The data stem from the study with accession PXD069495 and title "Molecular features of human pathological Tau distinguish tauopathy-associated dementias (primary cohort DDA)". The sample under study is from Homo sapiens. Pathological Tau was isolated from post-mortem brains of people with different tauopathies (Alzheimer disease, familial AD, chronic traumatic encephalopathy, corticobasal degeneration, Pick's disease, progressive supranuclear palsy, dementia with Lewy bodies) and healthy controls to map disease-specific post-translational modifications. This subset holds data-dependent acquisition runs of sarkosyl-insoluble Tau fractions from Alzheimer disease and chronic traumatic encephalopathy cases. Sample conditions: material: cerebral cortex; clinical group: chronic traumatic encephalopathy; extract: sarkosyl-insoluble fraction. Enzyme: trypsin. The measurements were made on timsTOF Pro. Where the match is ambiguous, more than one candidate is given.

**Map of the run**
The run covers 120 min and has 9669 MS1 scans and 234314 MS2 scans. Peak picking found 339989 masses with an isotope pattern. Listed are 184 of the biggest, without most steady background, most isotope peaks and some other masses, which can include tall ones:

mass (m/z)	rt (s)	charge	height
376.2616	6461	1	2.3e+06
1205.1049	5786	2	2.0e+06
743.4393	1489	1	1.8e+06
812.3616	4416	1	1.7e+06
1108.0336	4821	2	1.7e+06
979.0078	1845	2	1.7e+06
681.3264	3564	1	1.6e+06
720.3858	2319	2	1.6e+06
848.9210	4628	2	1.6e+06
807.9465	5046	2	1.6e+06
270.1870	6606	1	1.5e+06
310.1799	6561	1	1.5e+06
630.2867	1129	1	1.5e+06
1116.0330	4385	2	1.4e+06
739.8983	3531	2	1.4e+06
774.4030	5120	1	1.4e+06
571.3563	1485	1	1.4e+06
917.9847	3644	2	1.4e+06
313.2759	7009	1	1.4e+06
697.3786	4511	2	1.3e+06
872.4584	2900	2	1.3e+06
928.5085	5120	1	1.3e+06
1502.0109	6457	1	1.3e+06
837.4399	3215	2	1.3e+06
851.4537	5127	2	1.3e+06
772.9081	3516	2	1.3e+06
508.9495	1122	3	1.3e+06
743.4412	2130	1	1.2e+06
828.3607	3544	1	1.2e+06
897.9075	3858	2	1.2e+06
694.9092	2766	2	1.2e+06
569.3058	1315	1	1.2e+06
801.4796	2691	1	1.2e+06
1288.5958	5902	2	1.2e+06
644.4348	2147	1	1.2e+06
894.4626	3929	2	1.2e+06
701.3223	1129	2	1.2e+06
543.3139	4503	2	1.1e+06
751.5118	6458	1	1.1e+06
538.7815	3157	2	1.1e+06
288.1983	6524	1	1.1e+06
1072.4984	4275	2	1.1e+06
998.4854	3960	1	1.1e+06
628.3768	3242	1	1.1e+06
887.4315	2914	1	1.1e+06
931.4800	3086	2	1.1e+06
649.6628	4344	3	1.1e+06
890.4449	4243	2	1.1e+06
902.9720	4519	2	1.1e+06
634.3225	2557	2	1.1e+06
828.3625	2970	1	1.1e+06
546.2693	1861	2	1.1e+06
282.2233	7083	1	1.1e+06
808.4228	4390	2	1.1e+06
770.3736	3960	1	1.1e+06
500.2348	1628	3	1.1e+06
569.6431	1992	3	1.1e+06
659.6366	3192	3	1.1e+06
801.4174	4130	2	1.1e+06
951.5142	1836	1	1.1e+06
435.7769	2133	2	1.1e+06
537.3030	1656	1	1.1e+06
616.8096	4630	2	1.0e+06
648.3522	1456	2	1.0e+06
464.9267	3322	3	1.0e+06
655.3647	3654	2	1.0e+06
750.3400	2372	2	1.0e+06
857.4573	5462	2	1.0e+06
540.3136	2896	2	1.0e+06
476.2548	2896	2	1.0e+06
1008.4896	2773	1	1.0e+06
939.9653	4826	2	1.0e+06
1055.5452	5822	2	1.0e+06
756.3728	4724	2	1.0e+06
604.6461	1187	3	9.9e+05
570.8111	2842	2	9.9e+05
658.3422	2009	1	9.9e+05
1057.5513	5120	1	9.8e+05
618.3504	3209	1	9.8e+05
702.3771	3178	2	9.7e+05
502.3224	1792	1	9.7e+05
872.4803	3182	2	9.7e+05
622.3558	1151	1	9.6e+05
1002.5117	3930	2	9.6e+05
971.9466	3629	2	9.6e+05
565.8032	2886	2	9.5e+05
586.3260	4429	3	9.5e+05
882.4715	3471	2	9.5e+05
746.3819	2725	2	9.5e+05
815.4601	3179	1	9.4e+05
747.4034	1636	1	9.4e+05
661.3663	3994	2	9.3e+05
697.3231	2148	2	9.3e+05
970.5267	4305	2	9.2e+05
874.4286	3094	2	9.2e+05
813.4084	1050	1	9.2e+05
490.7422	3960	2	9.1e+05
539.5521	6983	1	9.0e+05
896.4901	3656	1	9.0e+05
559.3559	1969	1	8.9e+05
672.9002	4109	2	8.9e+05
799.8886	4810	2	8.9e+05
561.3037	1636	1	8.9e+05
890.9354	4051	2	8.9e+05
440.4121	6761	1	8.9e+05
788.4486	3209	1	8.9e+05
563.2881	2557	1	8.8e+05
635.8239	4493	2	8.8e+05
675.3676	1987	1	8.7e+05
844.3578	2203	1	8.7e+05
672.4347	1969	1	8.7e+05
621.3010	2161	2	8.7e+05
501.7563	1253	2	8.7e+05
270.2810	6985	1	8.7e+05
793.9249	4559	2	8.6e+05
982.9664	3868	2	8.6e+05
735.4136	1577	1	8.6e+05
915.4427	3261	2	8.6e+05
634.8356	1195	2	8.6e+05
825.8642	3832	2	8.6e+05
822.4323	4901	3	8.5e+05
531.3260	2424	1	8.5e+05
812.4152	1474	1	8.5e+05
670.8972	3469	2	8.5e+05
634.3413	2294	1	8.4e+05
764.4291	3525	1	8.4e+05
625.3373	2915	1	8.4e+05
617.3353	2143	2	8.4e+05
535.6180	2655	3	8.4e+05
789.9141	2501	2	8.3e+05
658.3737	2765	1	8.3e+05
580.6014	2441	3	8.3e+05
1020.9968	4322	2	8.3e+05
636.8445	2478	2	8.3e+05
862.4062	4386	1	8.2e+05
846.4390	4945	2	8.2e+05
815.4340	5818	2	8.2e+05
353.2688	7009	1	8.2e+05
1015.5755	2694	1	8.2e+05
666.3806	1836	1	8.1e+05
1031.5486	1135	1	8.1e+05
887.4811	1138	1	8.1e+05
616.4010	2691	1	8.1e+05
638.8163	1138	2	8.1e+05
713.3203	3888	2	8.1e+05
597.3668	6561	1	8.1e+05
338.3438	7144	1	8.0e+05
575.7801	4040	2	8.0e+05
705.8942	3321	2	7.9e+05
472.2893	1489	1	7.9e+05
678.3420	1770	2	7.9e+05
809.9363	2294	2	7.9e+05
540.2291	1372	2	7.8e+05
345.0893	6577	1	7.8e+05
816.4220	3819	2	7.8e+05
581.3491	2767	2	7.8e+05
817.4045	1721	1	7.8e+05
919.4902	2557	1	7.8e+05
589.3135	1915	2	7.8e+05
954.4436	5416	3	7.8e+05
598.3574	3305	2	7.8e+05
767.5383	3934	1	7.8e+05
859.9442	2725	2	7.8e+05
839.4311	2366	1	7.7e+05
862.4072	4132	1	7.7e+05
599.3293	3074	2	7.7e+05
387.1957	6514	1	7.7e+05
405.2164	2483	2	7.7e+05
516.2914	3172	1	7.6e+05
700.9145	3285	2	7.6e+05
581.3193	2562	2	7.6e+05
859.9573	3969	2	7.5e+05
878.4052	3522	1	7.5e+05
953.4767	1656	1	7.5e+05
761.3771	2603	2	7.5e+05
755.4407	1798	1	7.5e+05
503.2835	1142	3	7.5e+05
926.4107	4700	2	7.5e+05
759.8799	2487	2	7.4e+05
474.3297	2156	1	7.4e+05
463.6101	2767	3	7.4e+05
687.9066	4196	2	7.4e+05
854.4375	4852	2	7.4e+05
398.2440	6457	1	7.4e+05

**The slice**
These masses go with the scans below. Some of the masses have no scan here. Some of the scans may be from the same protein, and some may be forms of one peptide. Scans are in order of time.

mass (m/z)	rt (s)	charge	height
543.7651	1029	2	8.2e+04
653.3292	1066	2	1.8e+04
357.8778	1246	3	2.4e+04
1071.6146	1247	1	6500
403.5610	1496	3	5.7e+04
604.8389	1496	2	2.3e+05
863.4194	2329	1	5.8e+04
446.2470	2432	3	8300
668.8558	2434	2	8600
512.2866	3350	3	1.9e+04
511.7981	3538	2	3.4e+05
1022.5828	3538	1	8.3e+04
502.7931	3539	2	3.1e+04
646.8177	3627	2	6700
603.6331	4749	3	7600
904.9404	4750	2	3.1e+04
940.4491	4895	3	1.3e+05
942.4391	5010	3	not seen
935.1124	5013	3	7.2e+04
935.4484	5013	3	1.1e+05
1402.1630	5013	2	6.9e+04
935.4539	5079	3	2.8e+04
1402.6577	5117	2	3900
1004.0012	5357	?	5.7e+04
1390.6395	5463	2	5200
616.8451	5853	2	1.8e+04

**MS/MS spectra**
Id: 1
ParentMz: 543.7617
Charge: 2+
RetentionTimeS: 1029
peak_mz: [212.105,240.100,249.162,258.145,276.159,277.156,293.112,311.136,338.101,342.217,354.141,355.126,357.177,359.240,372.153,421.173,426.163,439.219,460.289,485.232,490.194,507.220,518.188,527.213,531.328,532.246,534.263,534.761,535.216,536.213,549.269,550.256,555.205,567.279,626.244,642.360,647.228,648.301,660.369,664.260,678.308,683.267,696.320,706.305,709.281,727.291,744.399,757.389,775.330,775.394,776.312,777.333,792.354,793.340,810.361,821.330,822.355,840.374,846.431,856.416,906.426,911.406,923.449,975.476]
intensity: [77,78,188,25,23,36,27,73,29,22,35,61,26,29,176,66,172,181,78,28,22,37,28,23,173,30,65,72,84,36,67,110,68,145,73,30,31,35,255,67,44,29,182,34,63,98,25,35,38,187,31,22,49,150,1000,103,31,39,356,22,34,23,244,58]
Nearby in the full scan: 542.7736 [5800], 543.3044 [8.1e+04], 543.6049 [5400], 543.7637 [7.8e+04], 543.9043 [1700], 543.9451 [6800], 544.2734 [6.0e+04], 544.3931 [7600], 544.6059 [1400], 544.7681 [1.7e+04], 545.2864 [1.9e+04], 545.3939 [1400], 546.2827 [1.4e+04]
Peptide call: YINEQYEK
P(correct): 0.99
Peak identities:
249.162,a2
258.145,y2-H2O
276.159,y2
277.156,b2
293.112,YE internal
354.141,NEQ-H2O internal
357.177,INE internal
372.153,NEQ internal
421.173,EQY internal
439.219,y3
534.761,precursor-H2O++
535.216,NEQY internal
549.269,y4-H2O
550.256,y4-NH3
567.279,y4
648.301,b5
678.308,y5-H2O
696.320,y5
792.354,y6-H2O
810.361,y6
906.426,y7-NH3
923.449,y7

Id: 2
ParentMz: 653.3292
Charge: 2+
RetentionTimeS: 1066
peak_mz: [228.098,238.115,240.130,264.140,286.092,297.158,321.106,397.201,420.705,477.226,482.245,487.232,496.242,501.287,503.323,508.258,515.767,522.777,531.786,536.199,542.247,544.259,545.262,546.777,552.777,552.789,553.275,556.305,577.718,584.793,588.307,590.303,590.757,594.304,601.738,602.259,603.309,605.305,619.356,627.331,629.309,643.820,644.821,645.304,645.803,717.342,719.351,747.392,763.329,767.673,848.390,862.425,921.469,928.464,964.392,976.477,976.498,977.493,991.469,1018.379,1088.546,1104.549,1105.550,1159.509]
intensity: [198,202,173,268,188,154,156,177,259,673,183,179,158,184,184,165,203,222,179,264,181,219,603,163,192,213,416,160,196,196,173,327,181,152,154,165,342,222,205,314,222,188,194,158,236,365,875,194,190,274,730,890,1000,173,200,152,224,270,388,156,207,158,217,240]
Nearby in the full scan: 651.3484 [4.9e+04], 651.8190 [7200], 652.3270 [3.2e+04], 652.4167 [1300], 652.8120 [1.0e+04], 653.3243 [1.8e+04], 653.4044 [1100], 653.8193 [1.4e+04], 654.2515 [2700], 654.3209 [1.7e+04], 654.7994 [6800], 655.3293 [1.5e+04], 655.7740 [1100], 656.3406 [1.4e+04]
Peptide call: SLEKEELC(pam)QR
P(correct): 0.99
Peak identities:
477.226,y3
544.259,y8-H2O++
553.275,y8++
590.303,y4
644.821,precursor-NH3++
719.351,y5
848.390,y6
976.498,y7
977.493,y7 iso1
1105.550,y8

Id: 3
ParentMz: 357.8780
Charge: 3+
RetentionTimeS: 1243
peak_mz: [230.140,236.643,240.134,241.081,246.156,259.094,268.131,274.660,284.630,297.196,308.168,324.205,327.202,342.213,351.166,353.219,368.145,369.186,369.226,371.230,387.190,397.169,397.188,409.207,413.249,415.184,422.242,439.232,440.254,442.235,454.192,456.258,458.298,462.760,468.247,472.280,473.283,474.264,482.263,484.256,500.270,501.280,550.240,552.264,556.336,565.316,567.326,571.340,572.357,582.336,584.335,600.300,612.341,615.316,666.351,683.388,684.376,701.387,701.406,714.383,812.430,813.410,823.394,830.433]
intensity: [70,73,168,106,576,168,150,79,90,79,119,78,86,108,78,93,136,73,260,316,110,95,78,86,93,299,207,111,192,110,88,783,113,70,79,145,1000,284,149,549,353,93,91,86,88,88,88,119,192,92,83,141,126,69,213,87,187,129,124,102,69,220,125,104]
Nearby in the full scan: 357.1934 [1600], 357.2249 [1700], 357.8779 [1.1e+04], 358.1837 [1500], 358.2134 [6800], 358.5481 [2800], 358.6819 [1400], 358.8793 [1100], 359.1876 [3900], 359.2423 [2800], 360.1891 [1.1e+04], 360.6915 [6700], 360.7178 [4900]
Peptide call: LKEEVNIAR
P(correct): 0.99
Peak identities:
241.081,EE-H2O internal
246.156,y2
259.094,EE internal
327.202,VNI internal
342.213,y3-NH3
353.219,b3-H2O
371.230,b3
387.190,KEE internal
440.254,b8-H2O++
456.258,y4-NH3
472.280,a4
473.283,y4
482.263,b4-H2O
500.270,b4
572.357,y5
683.388,y6-H2O
684.376,y6-NH3
701.387,y6
812.430,y7-H2O
813.410,y7-NH3
830.433,y7

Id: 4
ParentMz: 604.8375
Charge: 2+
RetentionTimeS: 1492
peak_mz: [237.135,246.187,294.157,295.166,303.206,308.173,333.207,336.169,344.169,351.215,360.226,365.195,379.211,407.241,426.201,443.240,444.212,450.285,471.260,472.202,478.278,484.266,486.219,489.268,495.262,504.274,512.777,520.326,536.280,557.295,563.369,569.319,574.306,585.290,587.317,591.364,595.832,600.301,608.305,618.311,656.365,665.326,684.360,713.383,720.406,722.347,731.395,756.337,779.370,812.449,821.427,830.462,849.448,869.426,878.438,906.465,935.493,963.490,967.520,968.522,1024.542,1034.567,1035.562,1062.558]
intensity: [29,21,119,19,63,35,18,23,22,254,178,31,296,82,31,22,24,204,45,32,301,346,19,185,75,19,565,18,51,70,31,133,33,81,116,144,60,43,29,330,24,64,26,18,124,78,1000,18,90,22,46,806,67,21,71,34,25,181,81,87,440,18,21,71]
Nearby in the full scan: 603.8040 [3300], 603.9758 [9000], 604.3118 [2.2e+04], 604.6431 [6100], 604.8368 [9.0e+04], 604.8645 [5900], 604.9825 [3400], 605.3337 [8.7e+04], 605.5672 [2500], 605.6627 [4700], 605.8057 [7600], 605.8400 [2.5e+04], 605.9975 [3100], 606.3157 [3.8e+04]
Peptide call: AIGHVIEEGGVK
P(correct): 0.99
Peak identities:
237.135,HV internal
294.157,GHV internal
303.206,y3
308.173,IGH internal
351.215,a4
360.226,y4
379.211,b4
407.241,IGHV internal
450.285,a5
471.260,y5-H2O
478.278,b5
484.266,y9++
489.268,y5
512.777,y10++
563.369,a6
569.319,y11++
591.364,b6
595.832,precursor-H2O++
600.301,y6-H2O
618.311,y6
713.383,y7-H2O
720.406,b7
731.395,y7
812.449,y8-H2O
830.462,y8
849.448,b8
906.465,b9
935.493,a10
963.490,b10
967.520,y9
968.522,y9 iso1
1024.542,y10
1034.567,a11
1035.562,a11 iso1
1062.558,b11

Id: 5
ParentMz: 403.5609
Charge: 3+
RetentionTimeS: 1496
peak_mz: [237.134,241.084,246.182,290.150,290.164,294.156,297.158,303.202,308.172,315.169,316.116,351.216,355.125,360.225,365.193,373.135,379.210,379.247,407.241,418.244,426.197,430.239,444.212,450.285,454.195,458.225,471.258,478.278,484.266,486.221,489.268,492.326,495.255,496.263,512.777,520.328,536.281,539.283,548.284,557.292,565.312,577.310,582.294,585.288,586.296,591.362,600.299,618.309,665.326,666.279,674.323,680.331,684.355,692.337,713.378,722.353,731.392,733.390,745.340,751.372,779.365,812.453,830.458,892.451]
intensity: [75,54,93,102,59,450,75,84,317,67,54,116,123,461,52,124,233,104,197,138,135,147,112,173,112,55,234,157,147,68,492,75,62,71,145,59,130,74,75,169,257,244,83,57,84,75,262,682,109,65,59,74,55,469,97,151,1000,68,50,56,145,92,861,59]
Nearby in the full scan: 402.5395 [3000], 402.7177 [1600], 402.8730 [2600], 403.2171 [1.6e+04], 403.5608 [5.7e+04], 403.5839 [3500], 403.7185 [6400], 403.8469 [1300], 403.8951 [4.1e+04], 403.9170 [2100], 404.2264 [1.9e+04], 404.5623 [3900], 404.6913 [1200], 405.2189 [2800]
The same neutral mass as scan 4, in a different charge state and at about the same time. Shared peaks include that scan's y3, y4, y5, y6, y7, y8, y9++ and y10++.
Peptide call: AIGHVIEEGGVK
P(correct): 0.99
Peak identities:
237.134,HV internal
246.182,y2
294.156,GHV internal
303.202,y3
308.172,IGH internal
316.116,EEG internal
351.216,a4
360.225,y4
373.135,EEGG internal
379.210,b4
407.241,IGHV internal
450.285,a5
471.258,y5-H2O
478.278,b5
484.266,y9++
489.268,y5
512.777,y10++
591.362,b6
600.299,y6-H2O
618.309,y6
713.378,y7-H2O
731.392,y7
812.453,y8-H2O
830.458,y8

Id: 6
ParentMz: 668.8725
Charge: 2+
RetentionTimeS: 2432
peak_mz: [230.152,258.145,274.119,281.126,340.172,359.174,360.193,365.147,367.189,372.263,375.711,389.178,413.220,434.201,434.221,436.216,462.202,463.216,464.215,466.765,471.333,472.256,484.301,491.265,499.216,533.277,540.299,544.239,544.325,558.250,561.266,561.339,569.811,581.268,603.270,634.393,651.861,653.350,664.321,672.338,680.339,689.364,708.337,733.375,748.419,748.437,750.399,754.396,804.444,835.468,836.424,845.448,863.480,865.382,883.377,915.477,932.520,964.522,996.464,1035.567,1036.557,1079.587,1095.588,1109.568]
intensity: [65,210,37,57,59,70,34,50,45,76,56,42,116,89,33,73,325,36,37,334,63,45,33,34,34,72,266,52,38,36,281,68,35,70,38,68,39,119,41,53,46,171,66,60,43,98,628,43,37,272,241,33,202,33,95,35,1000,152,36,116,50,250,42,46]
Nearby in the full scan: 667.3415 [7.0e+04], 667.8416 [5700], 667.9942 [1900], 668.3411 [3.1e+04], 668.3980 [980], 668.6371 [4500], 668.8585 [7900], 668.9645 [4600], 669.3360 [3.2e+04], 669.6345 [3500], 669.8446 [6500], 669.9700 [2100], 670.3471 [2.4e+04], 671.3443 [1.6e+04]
Peptide call: SGIFPSNYVKPK
P(correct): 0.99
Peak identities:
230.152,a3
258.145,b3
365.147,SNY internal
372.263,y3
462.202,PSNY internal
464.215,SNYV internal
466.765,y8++
471.333,y4
540.299,y9++
561.266,PSNYV internal
634.393,y5
689.364,PSNYVK internal
748.437,y6
835.468,y7
932.520,y8
1079.587,y9

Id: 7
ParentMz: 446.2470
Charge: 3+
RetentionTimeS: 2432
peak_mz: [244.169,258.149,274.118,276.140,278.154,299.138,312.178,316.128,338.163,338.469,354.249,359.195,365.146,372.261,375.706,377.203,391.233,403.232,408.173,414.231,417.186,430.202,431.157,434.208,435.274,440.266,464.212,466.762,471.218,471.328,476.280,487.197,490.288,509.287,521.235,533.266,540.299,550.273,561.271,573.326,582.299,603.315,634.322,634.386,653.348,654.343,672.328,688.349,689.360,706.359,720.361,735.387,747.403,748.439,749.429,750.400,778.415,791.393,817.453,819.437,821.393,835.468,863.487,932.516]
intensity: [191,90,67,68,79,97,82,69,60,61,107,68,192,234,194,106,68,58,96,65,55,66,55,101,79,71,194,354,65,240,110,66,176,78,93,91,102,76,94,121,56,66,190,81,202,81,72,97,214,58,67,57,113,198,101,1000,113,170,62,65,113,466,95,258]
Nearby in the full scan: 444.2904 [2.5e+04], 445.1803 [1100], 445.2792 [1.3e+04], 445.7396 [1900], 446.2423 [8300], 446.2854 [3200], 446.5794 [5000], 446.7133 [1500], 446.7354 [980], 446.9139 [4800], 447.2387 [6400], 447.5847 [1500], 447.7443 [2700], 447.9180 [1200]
The same neutral mass as scan 6, in a different charge state and at about the same time. Shared peaks include scan 6's y3, y4, y5, y6, y7, y8, y8++ and y9++.
Peptide call: SGIFPSNYVKPK
P(correct): 0.99
Peak identities:
244.169,y2
258.149,b3
354.249,y3-H2O
365.146,SNY internal
372.261,y3
391.233,YVK internal
464.212,SNYV internal
466.762,y8++
471.328,y4
540.299,y9++
561.271,PSNYV internal
634.386,y5
689.360,PSNYVK internal
748.439,y6
817.453,y7-H2O
835.468,y7
932.516,y8

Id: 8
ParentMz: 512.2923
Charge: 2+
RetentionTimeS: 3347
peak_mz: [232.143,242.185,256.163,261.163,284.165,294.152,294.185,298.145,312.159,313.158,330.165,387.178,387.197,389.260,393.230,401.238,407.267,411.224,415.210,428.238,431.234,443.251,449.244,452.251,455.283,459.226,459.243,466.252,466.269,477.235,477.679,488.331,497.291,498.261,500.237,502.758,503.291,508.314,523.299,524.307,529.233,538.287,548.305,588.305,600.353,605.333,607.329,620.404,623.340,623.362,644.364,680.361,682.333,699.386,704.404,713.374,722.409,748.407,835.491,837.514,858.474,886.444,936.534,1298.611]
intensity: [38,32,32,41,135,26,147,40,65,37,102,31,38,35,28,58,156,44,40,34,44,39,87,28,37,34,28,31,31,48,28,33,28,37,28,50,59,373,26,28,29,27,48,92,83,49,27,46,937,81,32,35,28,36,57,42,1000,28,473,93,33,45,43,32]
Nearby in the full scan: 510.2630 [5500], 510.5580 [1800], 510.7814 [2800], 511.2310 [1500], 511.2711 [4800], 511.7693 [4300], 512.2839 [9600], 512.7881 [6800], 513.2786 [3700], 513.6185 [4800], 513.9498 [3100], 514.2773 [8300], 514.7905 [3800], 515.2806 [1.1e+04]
Peptide call: STLVN(deam)TLFK
P(correct): 0.99
Peak identities:
284.165,b3-H2O
294.185,y2
330.165,N(deam)TL internal
401.238,b4
407.267,y3
477.235,N(deam)TLF internal
498.261,b5-H2O
503.291,precursor-H2O++
508.314,y4
605.333,y5-H2O
623.340,y5
704.404,y6-H2O
713.374,b7-NH3
722.409,y6
835.491,y7
936.534,y8

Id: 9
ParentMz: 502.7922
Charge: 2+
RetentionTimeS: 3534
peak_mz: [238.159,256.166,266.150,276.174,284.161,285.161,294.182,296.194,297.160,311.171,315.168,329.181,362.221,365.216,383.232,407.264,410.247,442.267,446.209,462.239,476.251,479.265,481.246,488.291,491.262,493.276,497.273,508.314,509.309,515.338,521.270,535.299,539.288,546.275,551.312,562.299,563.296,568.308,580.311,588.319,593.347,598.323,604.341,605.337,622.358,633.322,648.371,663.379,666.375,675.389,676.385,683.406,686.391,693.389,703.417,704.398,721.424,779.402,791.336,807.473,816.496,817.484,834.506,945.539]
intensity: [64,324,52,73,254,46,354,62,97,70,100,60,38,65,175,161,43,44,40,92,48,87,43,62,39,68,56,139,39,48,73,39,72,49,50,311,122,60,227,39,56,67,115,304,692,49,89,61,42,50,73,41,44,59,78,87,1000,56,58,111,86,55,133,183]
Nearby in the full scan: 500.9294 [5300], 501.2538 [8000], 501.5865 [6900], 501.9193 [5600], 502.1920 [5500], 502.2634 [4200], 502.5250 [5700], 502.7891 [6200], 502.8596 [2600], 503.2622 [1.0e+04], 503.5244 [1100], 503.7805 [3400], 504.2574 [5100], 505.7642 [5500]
Against scan 8, this peptide measures about 19.00 Da lighter. Shared peaks include that scan's y2, y3 and y4.
Peptide call: ST(-h2o)LVNTLFK
P(correct): 0.50
Not ruled out: S(-h2o)TLVNTLFK (0.40)
The site of the modification is ambiguous.
Peak identities under the best match:
256.166,a3
266.150,b3-H2O
276.174,y2-H2O
284.161,b3
294.182,y2
311.171,NTL-H2O internal
315.168,VNT internal
329.181,NTL internal
365.216,b4-H2O
383.232,b4
407.264,y3
476.251,NTLF internal
479.265,b5-H2O
497.273,b5
508.314,y4
580.311,b6-H2O
598.323,b6
604.341,y5-H2O
605.337,y5-NH3
622.358,y5
693.389,b7-H2O
703.417,y6-H2O
704.398,y6-NH3
721.424,y6
816.496,y7-H2O
817.484,y7-NH3
834.506,y7

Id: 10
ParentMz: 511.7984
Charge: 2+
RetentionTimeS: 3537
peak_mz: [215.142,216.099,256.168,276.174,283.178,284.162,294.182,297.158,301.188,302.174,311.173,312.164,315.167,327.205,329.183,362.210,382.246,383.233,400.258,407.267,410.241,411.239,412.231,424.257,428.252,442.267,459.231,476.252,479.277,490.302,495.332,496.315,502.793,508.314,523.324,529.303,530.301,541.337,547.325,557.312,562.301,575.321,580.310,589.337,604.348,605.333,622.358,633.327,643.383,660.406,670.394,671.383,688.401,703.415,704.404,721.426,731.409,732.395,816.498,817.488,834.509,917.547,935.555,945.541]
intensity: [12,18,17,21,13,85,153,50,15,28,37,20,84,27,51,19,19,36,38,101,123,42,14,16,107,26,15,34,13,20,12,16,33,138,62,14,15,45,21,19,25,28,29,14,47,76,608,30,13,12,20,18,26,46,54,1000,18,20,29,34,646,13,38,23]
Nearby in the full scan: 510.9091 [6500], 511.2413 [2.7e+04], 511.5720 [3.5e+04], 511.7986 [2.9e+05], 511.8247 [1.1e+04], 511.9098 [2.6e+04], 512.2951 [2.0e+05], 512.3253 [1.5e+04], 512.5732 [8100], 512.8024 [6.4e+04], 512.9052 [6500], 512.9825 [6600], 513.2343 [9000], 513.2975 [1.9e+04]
Relative to scan 8, the neutral mass is about 0.99 Da lighter. Shared peaks include scan 8's y2, y3 and y4. Shifted by that mass: scan 8's y5 to 622.358, y6 to 721.426, y7 to 834.509, y8 to 935.555.
Peptide call: STLVNTLFK
P(correct): 0.99
Peak identities:
215.142,TL internal
216.099,NT internal
284.162,b3-H2O
294.182,y2
297.158,VNT-H2O internal
302.174,b3
311.173,NTL-H2O internal
315.167,VNT internal
327.205,LVN internal
329.183,NTL internal
362.210,TLF internal
383.233,b4-H2O
407.267,y3
428.252,TLVN internal
476.252,NTLF internal
490.302,y4-H2O
502.793,precursor-H2O++
508.314,y4
604.348,y5-H2O
605.333,y5-NH3
622.358,y5
703.415,y6-H2O
704.404,y6-NH3
721.426,y6
816.498,y7-H2O
817.488,y7-NH3
834.509,y7
917.547,y8-H2O
935.555,y8

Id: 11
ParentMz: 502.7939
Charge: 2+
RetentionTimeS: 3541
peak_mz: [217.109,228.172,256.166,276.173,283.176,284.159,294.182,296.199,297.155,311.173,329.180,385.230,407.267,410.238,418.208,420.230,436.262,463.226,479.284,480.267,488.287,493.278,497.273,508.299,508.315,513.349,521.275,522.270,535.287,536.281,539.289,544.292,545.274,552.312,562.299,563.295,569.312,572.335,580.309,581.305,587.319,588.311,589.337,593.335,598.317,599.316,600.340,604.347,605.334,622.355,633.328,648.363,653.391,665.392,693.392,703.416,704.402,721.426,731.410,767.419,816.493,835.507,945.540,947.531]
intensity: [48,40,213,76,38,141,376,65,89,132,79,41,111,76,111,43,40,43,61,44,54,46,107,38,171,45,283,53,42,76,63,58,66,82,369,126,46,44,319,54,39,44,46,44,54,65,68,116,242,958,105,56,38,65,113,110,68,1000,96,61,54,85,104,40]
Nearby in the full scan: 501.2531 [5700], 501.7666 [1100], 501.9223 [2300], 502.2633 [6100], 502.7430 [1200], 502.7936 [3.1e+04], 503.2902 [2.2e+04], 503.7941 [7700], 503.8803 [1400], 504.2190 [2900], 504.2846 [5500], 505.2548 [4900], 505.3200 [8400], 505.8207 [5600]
Peptide call: ST(-h2o)LVNTLFK
P(correct): 0.45
Not ruled out: S(-h2o)TLVNTLFK (0.35)
The site of the modification is ambiguous.
Peak identities under the best match:
256.166,a3
276.173,y2-H2O
284.159,b3
294.182,y2
296.199,T(-h2o)LV internal
311.173,NTL-H2O internal
329.180,NTL internal
407.267,y3
410.238,T(-h2o)LVN internal
497.273,b5
508.315,y4
580.309,b6-H2O
598.317,b6
604.347,y5-H2O
605.334,y5-NH3
622.355,y5
693.392,b7-H2O
703.416,y6-H2O
704.402,y6-NH3
721.426,y6
816.493,y7-H2O

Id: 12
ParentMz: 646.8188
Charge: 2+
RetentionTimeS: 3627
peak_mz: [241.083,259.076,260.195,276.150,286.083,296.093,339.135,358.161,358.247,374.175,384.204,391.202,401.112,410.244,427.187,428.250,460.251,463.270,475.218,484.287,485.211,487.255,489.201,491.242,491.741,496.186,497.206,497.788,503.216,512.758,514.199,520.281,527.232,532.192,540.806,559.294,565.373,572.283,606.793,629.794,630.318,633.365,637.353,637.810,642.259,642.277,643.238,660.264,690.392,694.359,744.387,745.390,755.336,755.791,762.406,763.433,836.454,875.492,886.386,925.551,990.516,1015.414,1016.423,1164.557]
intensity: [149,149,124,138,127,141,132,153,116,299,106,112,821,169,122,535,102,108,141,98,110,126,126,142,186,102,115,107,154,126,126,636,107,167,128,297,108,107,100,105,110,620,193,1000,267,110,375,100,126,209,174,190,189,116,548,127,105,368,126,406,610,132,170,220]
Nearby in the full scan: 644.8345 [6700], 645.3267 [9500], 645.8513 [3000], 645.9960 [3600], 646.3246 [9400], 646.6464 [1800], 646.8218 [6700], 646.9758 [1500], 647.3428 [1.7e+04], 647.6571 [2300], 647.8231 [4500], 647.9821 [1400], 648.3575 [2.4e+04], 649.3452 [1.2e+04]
Peptide call: QC(pam)DLEIMEIK
P(correct): 0.99
Peak identities:
260.195,y2
286.083,b2-NH3
358.161,DLE internal
374.175,EIM internal
401.112,b3-NH3
487.255,y8-NH3++
503.216,EIME internal
514.199,b4-NH3
520.281,y4
633.365,y5
637.810,precursor-H2O++
642.259,b5-H2O
643.238,b5-NH3
660.264,b5
744.387,y6-H2O
745.390,y6-NH3
755.336,b6-H2O
762.406,y6
875.492,y7
886.386,b7-H2O
990.516,y8
1015.414,b8-H2O
1016.423,b8-NH3
1164.557,y9

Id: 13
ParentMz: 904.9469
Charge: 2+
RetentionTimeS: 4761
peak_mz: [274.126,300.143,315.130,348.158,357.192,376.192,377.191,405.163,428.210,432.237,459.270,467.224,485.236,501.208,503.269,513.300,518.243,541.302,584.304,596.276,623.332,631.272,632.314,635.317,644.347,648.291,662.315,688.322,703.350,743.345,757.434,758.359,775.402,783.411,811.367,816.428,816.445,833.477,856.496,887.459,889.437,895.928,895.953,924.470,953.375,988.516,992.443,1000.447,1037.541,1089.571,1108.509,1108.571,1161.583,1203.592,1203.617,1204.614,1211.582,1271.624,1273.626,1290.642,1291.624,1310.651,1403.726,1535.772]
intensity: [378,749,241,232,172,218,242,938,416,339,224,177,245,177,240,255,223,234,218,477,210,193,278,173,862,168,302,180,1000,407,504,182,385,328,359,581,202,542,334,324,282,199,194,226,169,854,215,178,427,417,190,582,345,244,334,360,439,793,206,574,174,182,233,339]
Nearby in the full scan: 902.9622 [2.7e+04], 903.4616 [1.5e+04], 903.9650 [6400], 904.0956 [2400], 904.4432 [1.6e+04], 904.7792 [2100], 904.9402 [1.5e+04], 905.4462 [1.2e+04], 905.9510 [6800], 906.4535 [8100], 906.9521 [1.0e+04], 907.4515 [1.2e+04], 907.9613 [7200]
Peptide call: FDTGNLC(pam)MVIGGANLGR
P(correct): 0.90
Peak identities:
459.270,y4
631.272,b6-NH3
644.347,y7
648.291,b6
757.434,y8
856.496,y9
895.928,precursor-H2O++
953.375,b8
1161.583,y11

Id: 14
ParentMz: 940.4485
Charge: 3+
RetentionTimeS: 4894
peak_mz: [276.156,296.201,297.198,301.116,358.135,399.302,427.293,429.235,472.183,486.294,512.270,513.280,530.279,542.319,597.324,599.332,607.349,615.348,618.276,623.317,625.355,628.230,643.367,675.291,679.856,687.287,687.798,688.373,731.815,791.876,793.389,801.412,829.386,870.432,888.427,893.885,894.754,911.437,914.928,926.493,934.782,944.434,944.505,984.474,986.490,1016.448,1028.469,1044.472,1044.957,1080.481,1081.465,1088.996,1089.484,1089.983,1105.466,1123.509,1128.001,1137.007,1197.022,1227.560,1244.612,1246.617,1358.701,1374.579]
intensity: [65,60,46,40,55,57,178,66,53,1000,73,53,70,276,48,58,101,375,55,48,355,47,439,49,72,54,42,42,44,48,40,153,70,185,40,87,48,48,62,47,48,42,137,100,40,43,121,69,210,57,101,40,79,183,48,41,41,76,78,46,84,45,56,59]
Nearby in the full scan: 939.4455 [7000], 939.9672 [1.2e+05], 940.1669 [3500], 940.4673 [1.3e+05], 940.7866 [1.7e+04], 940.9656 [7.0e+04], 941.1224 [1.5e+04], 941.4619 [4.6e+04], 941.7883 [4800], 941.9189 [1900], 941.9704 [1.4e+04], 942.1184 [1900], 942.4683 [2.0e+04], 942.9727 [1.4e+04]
Peptide call: unidentified

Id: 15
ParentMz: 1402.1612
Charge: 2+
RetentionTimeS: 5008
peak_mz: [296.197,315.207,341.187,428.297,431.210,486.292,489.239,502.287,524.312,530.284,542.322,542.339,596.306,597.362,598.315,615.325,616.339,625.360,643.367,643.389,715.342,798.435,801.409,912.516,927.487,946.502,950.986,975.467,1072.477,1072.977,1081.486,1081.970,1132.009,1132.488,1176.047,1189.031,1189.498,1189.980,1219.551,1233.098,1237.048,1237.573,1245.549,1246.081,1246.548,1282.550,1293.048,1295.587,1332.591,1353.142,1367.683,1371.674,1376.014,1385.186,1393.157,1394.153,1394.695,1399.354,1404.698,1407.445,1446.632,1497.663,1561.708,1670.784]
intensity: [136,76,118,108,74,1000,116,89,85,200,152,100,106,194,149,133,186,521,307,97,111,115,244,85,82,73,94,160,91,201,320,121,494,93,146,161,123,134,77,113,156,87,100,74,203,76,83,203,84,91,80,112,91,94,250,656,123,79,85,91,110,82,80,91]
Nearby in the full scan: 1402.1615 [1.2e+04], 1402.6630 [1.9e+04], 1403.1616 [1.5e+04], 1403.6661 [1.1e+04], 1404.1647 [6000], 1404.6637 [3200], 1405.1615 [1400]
Peptide call: LTVIDTPGFGDQINNENC(pam)WEPIEK
P(correct): 0.90
Peak identities:
296.197,b3-H2O
486.292,y4
524.312,b5-H2O
542.322,b5
598.315,y5-NH3
615.325,y5
625.360,b6-H2O
643.367,b6
801.409,y6
975.467,y7
1072.477,y8-NH3
1189.031,y20++
1237.048,y21-NH3++
1245.549,y21++
1332.591,y10
1393.157,precursor-H2O++
1446.632,y11

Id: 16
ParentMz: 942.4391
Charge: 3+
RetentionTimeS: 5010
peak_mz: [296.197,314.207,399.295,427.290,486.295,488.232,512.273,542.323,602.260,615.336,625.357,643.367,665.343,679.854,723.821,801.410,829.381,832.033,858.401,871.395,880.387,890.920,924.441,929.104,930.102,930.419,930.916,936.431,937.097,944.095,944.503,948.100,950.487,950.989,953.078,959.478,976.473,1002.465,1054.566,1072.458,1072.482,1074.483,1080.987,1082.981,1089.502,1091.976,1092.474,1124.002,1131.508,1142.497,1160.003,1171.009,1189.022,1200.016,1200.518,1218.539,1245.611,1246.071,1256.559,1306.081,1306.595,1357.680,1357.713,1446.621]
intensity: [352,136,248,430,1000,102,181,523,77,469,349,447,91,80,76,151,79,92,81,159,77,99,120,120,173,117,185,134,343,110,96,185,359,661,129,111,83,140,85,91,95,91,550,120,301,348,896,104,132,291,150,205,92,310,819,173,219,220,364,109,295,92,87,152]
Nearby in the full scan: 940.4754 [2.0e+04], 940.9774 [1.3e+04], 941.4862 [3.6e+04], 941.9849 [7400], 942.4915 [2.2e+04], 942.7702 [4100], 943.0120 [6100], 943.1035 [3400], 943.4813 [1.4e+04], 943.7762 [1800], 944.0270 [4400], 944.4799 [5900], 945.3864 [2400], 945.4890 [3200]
Relative to scan 15, this peptide measures about 21.99 Da heavier. Shared peaks include that scan's b5, b6, y4, y5, y6 and y11. Moved by the same mass, divided by the ion's charge: scan 15's y20++ to 1200.016, y21++ to 1256.559.
Peptide call: LTVIDTPGFGDQINNENC(pam)WEPIEK and a sodium ion in place of a proton (+21.982 Da), position not fixed by the fragments
P(correct): 0.90
Peak identities:
296.197,b3-H2O
314.207,b3
399.295,a4
427.290,b4
486.295,y4
488.232,y7++
542.323,b5
615.336,y5
625.357,b6-H2O
643.367,b6
723.821,y11++
801.410,y6
936.431,precursor-H2O+++
944.503,b9
1072.482,y8-NH3
1082.981,y18-H2O++
1089.502,y8
1091.976,y18++
1092.474,y18++ iso1
1142.497,y19++
1200.016,y20++
1200.518,y9-H2O
1218.539,y9
1256.559,y21++
1306.081,y22++
1446.621,y11

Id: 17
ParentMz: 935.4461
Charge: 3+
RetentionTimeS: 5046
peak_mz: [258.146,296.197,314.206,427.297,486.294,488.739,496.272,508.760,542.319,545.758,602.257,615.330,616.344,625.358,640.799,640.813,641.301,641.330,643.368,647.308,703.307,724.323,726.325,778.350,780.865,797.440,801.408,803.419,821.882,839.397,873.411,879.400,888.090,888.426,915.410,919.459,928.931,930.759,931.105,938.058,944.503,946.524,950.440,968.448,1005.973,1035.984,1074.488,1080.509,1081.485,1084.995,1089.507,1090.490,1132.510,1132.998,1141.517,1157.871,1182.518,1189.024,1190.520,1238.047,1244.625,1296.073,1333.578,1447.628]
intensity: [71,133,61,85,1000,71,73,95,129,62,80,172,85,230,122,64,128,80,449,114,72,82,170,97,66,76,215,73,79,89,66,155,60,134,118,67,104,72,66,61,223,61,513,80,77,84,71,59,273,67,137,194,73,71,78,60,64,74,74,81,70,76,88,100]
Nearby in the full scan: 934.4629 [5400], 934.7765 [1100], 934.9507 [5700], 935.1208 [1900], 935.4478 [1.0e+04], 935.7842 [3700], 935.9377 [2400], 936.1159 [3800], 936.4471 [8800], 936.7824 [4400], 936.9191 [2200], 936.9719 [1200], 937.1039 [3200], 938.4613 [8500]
Relative to scan 15, this peptide measures about 1.01 Da heavier. Shared peaks include that scan's b5, b6, y4, y5 and y6. Moved by the same mass: that scan's y10 to 1333.578, y11 to 1447.628.
Peptide call: LTVIDTPGFGDQINN(deam)ENC(pam)WEPIEK
P(correct): 0.50
Not ruled out: LTVIDTPGFGDQINNEN(deam)C(pam)WEPIEK (0.45)
The site of the modification is ambiguous.
Peak identities under the best match:
258.146,y2-H2O
296.197,b3-H2O
314.206,b3
427.297,b4
486.294,y4
542.319,b5
602.257,PGFGDQ internal
615.330,y5
625.358,b6-H2O
643.368,b6
724.323,y11++
780.865,y12++
797.440,b8
801.408,y6
944.503,b9
1081.485,y18++
1089.507,y8
1244.625,b12
1333.578,y10
1447.628,y11

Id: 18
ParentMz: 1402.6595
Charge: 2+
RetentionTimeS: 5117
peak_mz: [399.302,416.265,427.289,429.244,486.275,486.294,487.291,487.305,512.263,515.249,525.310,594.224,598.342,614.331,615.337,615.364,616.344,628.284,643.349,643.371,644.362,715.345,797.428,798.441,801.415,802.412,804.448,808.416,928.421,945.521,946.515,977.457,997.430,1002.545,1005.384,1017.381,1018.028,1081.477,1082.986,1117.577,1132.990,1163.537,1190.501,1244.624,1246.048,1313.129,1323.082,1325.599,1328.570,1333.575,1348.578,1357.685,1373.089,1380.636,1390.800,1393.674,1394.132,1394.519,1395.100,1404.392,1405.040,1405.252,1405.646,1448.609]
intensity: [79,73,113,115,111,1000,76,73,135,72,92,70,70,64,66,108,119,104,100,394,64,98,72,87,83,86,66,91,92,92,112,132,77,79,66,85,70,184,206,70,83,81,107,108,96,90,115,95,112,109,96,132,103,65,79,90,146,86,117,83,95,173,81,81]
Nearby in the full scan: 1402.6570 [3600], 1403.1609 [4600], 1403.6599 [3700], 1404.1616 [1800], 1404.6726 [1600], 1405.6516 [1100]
Peptide call: LTVIDTPGFGDQINN(deam)ENC(pam)WEPIEK
P(correct): 0.45
Not ruled out: LTVIDTPGFGDQINNEN(deam)C(pam)WEPIEK (0.40)
The site of the modification is ambiguous.
Peak identities under the best match:
427.289,b4
486.294,y4
615.337,y5
643.371,b6
797.428,b8
801.415,y6
802.412,y6 iso1
1081.477,y18++
1244.624,b12
1246.048,y21++
1333.575,y10
1357.685,b13
1393.674,precursor-H2O++
1394.132,precursor-NH3++

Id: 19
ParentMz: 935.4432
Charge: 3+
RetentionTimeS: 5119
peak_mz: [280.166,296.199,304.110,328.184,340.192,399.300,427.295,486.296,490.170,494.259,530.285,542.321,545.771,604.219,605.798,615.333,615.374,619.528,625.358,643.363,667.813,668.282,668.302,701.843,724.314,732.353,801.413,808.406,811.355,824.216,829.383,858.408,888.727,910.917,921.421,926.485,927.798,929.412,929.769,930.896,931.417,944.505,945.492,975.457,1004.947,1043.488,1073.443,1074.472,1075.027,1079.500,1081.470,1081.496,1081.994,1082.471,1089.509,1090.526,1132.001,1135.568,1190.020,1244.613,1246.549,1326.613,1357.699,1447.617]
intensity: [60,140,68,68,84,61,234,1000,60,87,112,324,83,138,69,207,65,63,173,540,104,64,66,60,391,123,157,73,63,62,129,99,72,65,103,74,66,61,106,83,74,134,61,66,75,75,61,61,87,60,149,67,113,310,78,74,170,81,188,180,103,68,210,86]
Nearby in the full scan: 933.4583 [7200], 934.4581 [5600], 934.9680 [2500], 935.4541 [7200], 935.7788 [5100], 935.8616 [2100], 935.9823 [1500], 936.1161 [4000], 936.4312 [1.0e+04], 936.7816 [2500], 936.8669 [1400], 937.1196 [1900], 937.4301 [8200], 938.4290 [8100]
Peptide call: LTVIDTPGFGDQINN(deam)ENC(pam)WEPIEK
P(correct): 0.45
Not ruled out: LTVIDTPGFGDQIN(deam)NENC(pam)WEPIEK (0.45)
The site of the modification is ambiguous.
Peak identities under the best match:
296.199,b3-H2O
328.184,VID internal
427.295,b4
486.296,y4
542.321,b5
604.219,ENC(pam)W internal
615.333,y5
615.374,a6
625.358,b6-H2O
643.363,b6
724.314,y11++
801.413,y6
926.485,b9-H2O
929.769,precursor-NH3+++
930.896,y15++
944.505,b9
975.457,y7
1081.470,y18++
1089.509,y8
1132.001,y19++
1244.613,b12
1357.699,b13
1447.617,y11

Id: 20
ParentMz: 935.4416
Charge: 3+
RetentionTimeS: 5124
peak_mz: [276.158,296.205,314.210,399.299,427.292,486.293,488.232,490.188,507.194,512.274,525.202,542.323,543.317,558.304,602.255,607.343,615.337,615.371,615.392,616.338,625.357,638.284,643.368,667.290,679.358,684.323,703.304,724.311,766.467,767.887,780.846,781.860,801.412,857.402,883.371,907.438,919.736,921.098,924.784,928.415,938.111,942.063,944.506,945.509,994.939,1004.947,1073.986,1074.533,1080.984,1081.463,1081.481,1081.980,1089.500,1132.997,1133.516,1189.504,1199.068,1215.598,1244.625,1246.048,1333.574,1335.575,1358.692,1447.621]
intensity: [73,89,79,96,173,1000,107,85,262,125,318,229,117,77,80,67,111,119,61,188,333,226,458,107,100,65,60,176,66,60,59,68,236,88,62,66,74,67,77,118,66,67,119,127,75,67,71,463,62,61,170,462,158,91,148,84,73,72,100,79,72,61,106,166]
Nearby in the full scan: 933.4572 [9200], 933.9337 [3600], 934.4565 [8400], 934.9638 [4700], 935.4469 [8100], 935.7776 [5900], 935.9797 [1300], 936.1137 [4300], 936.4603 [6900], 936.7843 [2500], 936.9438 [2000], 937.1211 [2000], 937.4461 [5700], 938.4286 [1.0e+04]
Compared with scan 15, the neutral mass is about 1.00 Da heavier. The peaks in common include that scan's b5, b6, y4, y5 and y6. Moved by the same mass, divided by the ion's charge: that scan's y10 to 1333.574, y11 to 1447.621, y20++ to 1189.504, y21++ to 1246.048.
Peptide call: LTVIDTPGFGDQINN(deam)ENC(pam)WEPIEK
P(correct): 0.95
Peak identities:
276.158,y2
314.210,b3
399.299,a4
427.292,b4
486.293,y4
488.232,y7++
542.323,b5
602.255,PGFGDQ internal
615.337,y5
615.371,a6
625.357,b6-H2O
643.368,b6
667.290,y10++
724.311,y11++
780.846,y12++
801.412,y6
944.506,b9
945.509,b9 iso1
1081.481,y18++
1089.500,y8
1189.504,y20++
1244.625,b12
1246.048,y21++
1333.574,y10
1447.621,y11

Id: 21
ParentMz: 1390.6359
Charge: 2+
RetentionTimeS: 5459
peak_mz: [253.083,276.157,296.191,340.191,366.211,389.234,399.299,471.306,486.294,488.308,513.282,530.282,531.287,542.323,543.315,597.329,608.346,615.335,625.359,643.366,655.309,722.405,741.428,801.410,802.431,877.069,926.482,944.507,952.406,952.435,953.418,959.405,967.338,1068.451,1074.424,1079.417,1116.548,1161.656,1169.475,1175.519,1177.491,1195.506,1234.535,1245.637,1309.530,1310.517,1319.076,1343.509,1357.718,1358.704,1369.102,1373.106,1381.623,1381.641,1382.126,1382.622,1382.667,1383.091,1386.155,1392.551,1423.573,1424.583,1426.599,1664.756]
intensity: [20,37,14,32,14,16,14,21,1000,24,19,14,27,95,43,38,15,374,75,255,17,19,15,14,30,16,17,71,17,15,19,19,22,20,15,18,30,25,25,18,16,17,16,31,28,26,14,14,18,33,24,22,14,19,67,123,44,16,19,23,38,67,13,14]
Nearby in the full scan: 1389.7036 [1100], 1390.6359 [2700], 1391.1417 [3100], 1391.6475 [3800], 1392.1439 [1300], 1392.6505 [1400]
Relative to scan 15, the neutral mass is about 23.05 Da lighter. Recurring here: that scan's b5, b6, y4, y5 and y6. Shifted by that mass, divided by the ion's charge: that scan's y7 to 952.406, y10 to 1309.530, y11 to 1423.573, y20++ to 1177.491.
Peptide call: LTVIDTPGFGDQINNENC(triox)WEPIEK
P(correct): 0.90
Peak identities:
276.157,y2
296.191,b3-H2O
389.234,y3
486.294,y4
542.323,b5
597.329,y5-H2O
615.335,y5
625.359,b6-H2O
643.366,b6
722.405,b7-H2O
801.410,y6
926.482,b9-H2O
944.507,b9
952.406,y7
953.418,y7 iso1
1116.548,b11
1177.491,y20++
1195.506,y9
1309.530,y10
1357.718,b13
1381.641,precursor-H2O++
1382.126,precursor-NH3++
1382.622,precursor-NH3++ iso1
1423.573,y11

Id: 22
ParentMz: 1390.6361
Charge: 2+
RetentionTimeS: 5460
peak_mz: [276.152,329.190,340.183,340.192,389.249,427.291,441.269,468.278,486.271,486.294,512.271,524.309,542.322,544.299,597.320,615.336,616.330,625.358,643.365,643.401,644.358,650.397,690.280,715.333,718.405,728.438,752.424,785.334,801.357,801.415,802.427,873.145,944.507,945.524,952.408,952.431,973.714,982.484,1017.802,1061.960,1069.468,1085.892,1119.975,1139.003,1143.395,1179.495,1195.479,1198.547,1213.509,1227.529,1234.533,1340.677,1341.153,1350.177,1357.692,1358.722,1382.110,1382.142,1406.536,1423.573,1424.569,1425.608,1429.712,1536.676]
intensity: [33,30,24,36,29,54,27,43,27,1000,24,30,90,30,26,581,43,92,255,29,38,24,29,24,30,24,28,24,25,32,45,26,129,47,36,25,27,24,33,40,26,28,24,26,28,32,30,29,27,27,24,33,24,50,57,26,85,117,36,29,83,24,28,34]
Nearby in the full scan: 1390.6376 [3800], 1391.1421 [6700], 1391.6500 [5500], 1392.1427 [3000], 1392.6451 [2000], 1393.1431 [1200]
The same precursor as scan 21 and at about the same time. The peaks in common include scan 21's b9, b13, y2, y4, y5, y6, y7 and y11.
Peptide call: LTVIDTPGFGDQINNENC(triox)WEPIEK
P(correct): 0.90
Peak identities:
276.152,y2
340.183,EPI internal
427.291,b4
468.278,y4-H2O
486.294,y4
524.309,b5-H2O
542.322,b5
597.320,y5-H2O
615.336,y5
625.358,b6-H2O
643.365,b6
801.415,y6
944.507,b9
952.408,y7
1069.468,y18++
1119.975,y19++
1195.479,y9
1340.677,b13-NH3
1357.692,b13
1382.142,precursor-NH3++
1406.536,y11-NH3
1423.573,y11
1536.676,y12

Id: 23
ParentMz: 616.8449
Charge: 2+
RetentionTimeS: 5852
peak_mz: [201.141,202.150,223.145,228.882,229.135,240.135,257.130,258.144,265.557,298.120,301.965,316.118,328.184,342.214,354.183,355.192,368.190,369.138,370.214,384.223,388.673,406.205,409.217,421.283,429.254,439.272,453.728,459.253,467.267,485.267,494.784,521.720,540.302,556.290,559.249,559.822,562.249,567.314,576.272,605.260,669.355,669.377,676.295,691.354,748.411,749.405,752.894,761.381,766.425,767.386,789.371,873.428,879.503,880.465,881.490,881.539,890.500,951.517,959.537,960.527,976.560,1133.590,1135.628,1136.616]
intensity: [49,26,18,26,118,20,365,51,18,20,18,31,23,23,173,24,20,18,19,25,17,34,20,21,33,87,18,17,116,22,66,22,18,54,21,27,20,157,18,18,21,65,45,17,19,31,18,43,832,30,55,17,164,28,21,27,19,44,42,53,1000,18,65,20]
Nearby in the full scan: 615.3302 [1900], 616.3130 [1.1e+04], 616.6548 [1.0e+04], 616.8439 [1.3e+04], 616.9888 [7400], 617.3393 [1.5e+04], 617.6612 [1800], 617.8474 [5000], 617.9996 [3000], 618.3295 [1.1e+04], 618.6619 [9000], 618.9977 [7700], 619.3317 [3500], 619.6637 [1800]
Peptide call: AGQPLPLTLPPE
P(correct): 0.25
Peak identities:
354.183,b4
467.267,b5
556.290,y5
669.377,y6
748.411,y7-H2O
766.425,y7
879.503,y8
976.560,y9

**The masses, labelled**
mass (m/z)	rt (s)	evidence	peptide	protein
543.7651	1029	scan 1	YINEQYEK	SEPTIN3
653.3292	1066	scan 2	SLEKEELC(pam)QR	ITSN2
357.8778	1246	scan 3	LKEEVNIAR	SEPTIN3
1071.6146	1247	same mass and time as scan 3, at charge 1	LKEEVNIAR	SEPTIN3
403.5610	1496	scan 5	AIGHVIEEGGVK	SEPTIN3
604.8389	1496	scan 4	AIGHVIEEGGVK	SEPTIN3
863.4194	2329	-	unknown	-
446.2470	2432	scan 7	SGIFPSNYVKPK	ITSN2
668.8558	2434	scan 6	SGIFPSNYVKPK	ITSN2
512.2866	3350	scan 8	STLVN(deam)TLFK	SEPTIN3
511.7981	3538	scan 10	STLVNTLFK	SEPTIN3
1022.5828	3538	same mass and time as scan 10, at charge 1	STLVNTLFK	SEPTIN3
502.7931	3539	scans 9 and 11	ST(-h2o)LVNTLFK (site uncertain)	SEPTIN3
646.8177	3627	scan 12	QC(pam)DLEIMEIK	ITSN2
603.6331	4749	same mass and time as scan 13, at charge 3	FDTGNLC(pam)MVIGGANLGR	RPS4Y1
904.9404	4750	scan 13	FDTGNLC(pam)MVIGGANLGR	RPS4Y1
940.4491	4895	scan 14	unknown	-
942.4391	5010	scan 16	LTVIDTPGFGDQINNENC(pam)WEPIEK and a sodium ion in place of a proton (+21.982 Da), position not fixed by the fragments	SEPTIN3
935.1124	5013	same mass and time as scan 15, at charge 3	LTVIDTPGFGDQINNENC(pam)WEPIEK	SEPTIN3
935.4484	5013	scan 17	LTVIDTPGFGDQINN(deam)ENC(pam)WEPIEK (site uncertain)	SEPTIN3
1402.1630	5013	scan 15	LTVIDTPGFGDQINNENC(pam)WEPIEK	SEPTIN3
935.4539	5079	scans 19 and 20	LTVIDTPGFGDQINN(deam)ENC(pam)WEPIEK	SEPTIN3
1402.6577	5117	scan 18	LTVIDTPGFGDQINN(deam)ENC(pam)WEPIEK (site uncertain)	SEPTIN3
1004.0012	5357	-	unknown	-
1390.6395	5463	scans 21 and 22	LTVIDTPGFGDQINNENC(triox)WEPIEK	SEPTIN3
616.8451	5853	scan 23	AGQPLPLTLPPE (only a guess)	ITSN2, if the peptide is right

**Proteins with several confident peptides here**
- Scans 1, 3, 4, 5, 8, 9, 10, 11, 15, 16, 17, 18, 19, 20, 21 and 22: 5 peptides of Neuronal-specific septin-3 (SEPTIN3, Q9UH03). These scans cover residues 75-83, 107-118, 121-152 and 154-162 of its 358 residues.
- Scans 2, 6, 7 and 12: 3 peptides of Intersectin-2 (ITSN2, Q9NZM3). These scans cover residues 529-538, 585-594 and 1026-1037 of its 1697 residues. Scan 23 may belong here too.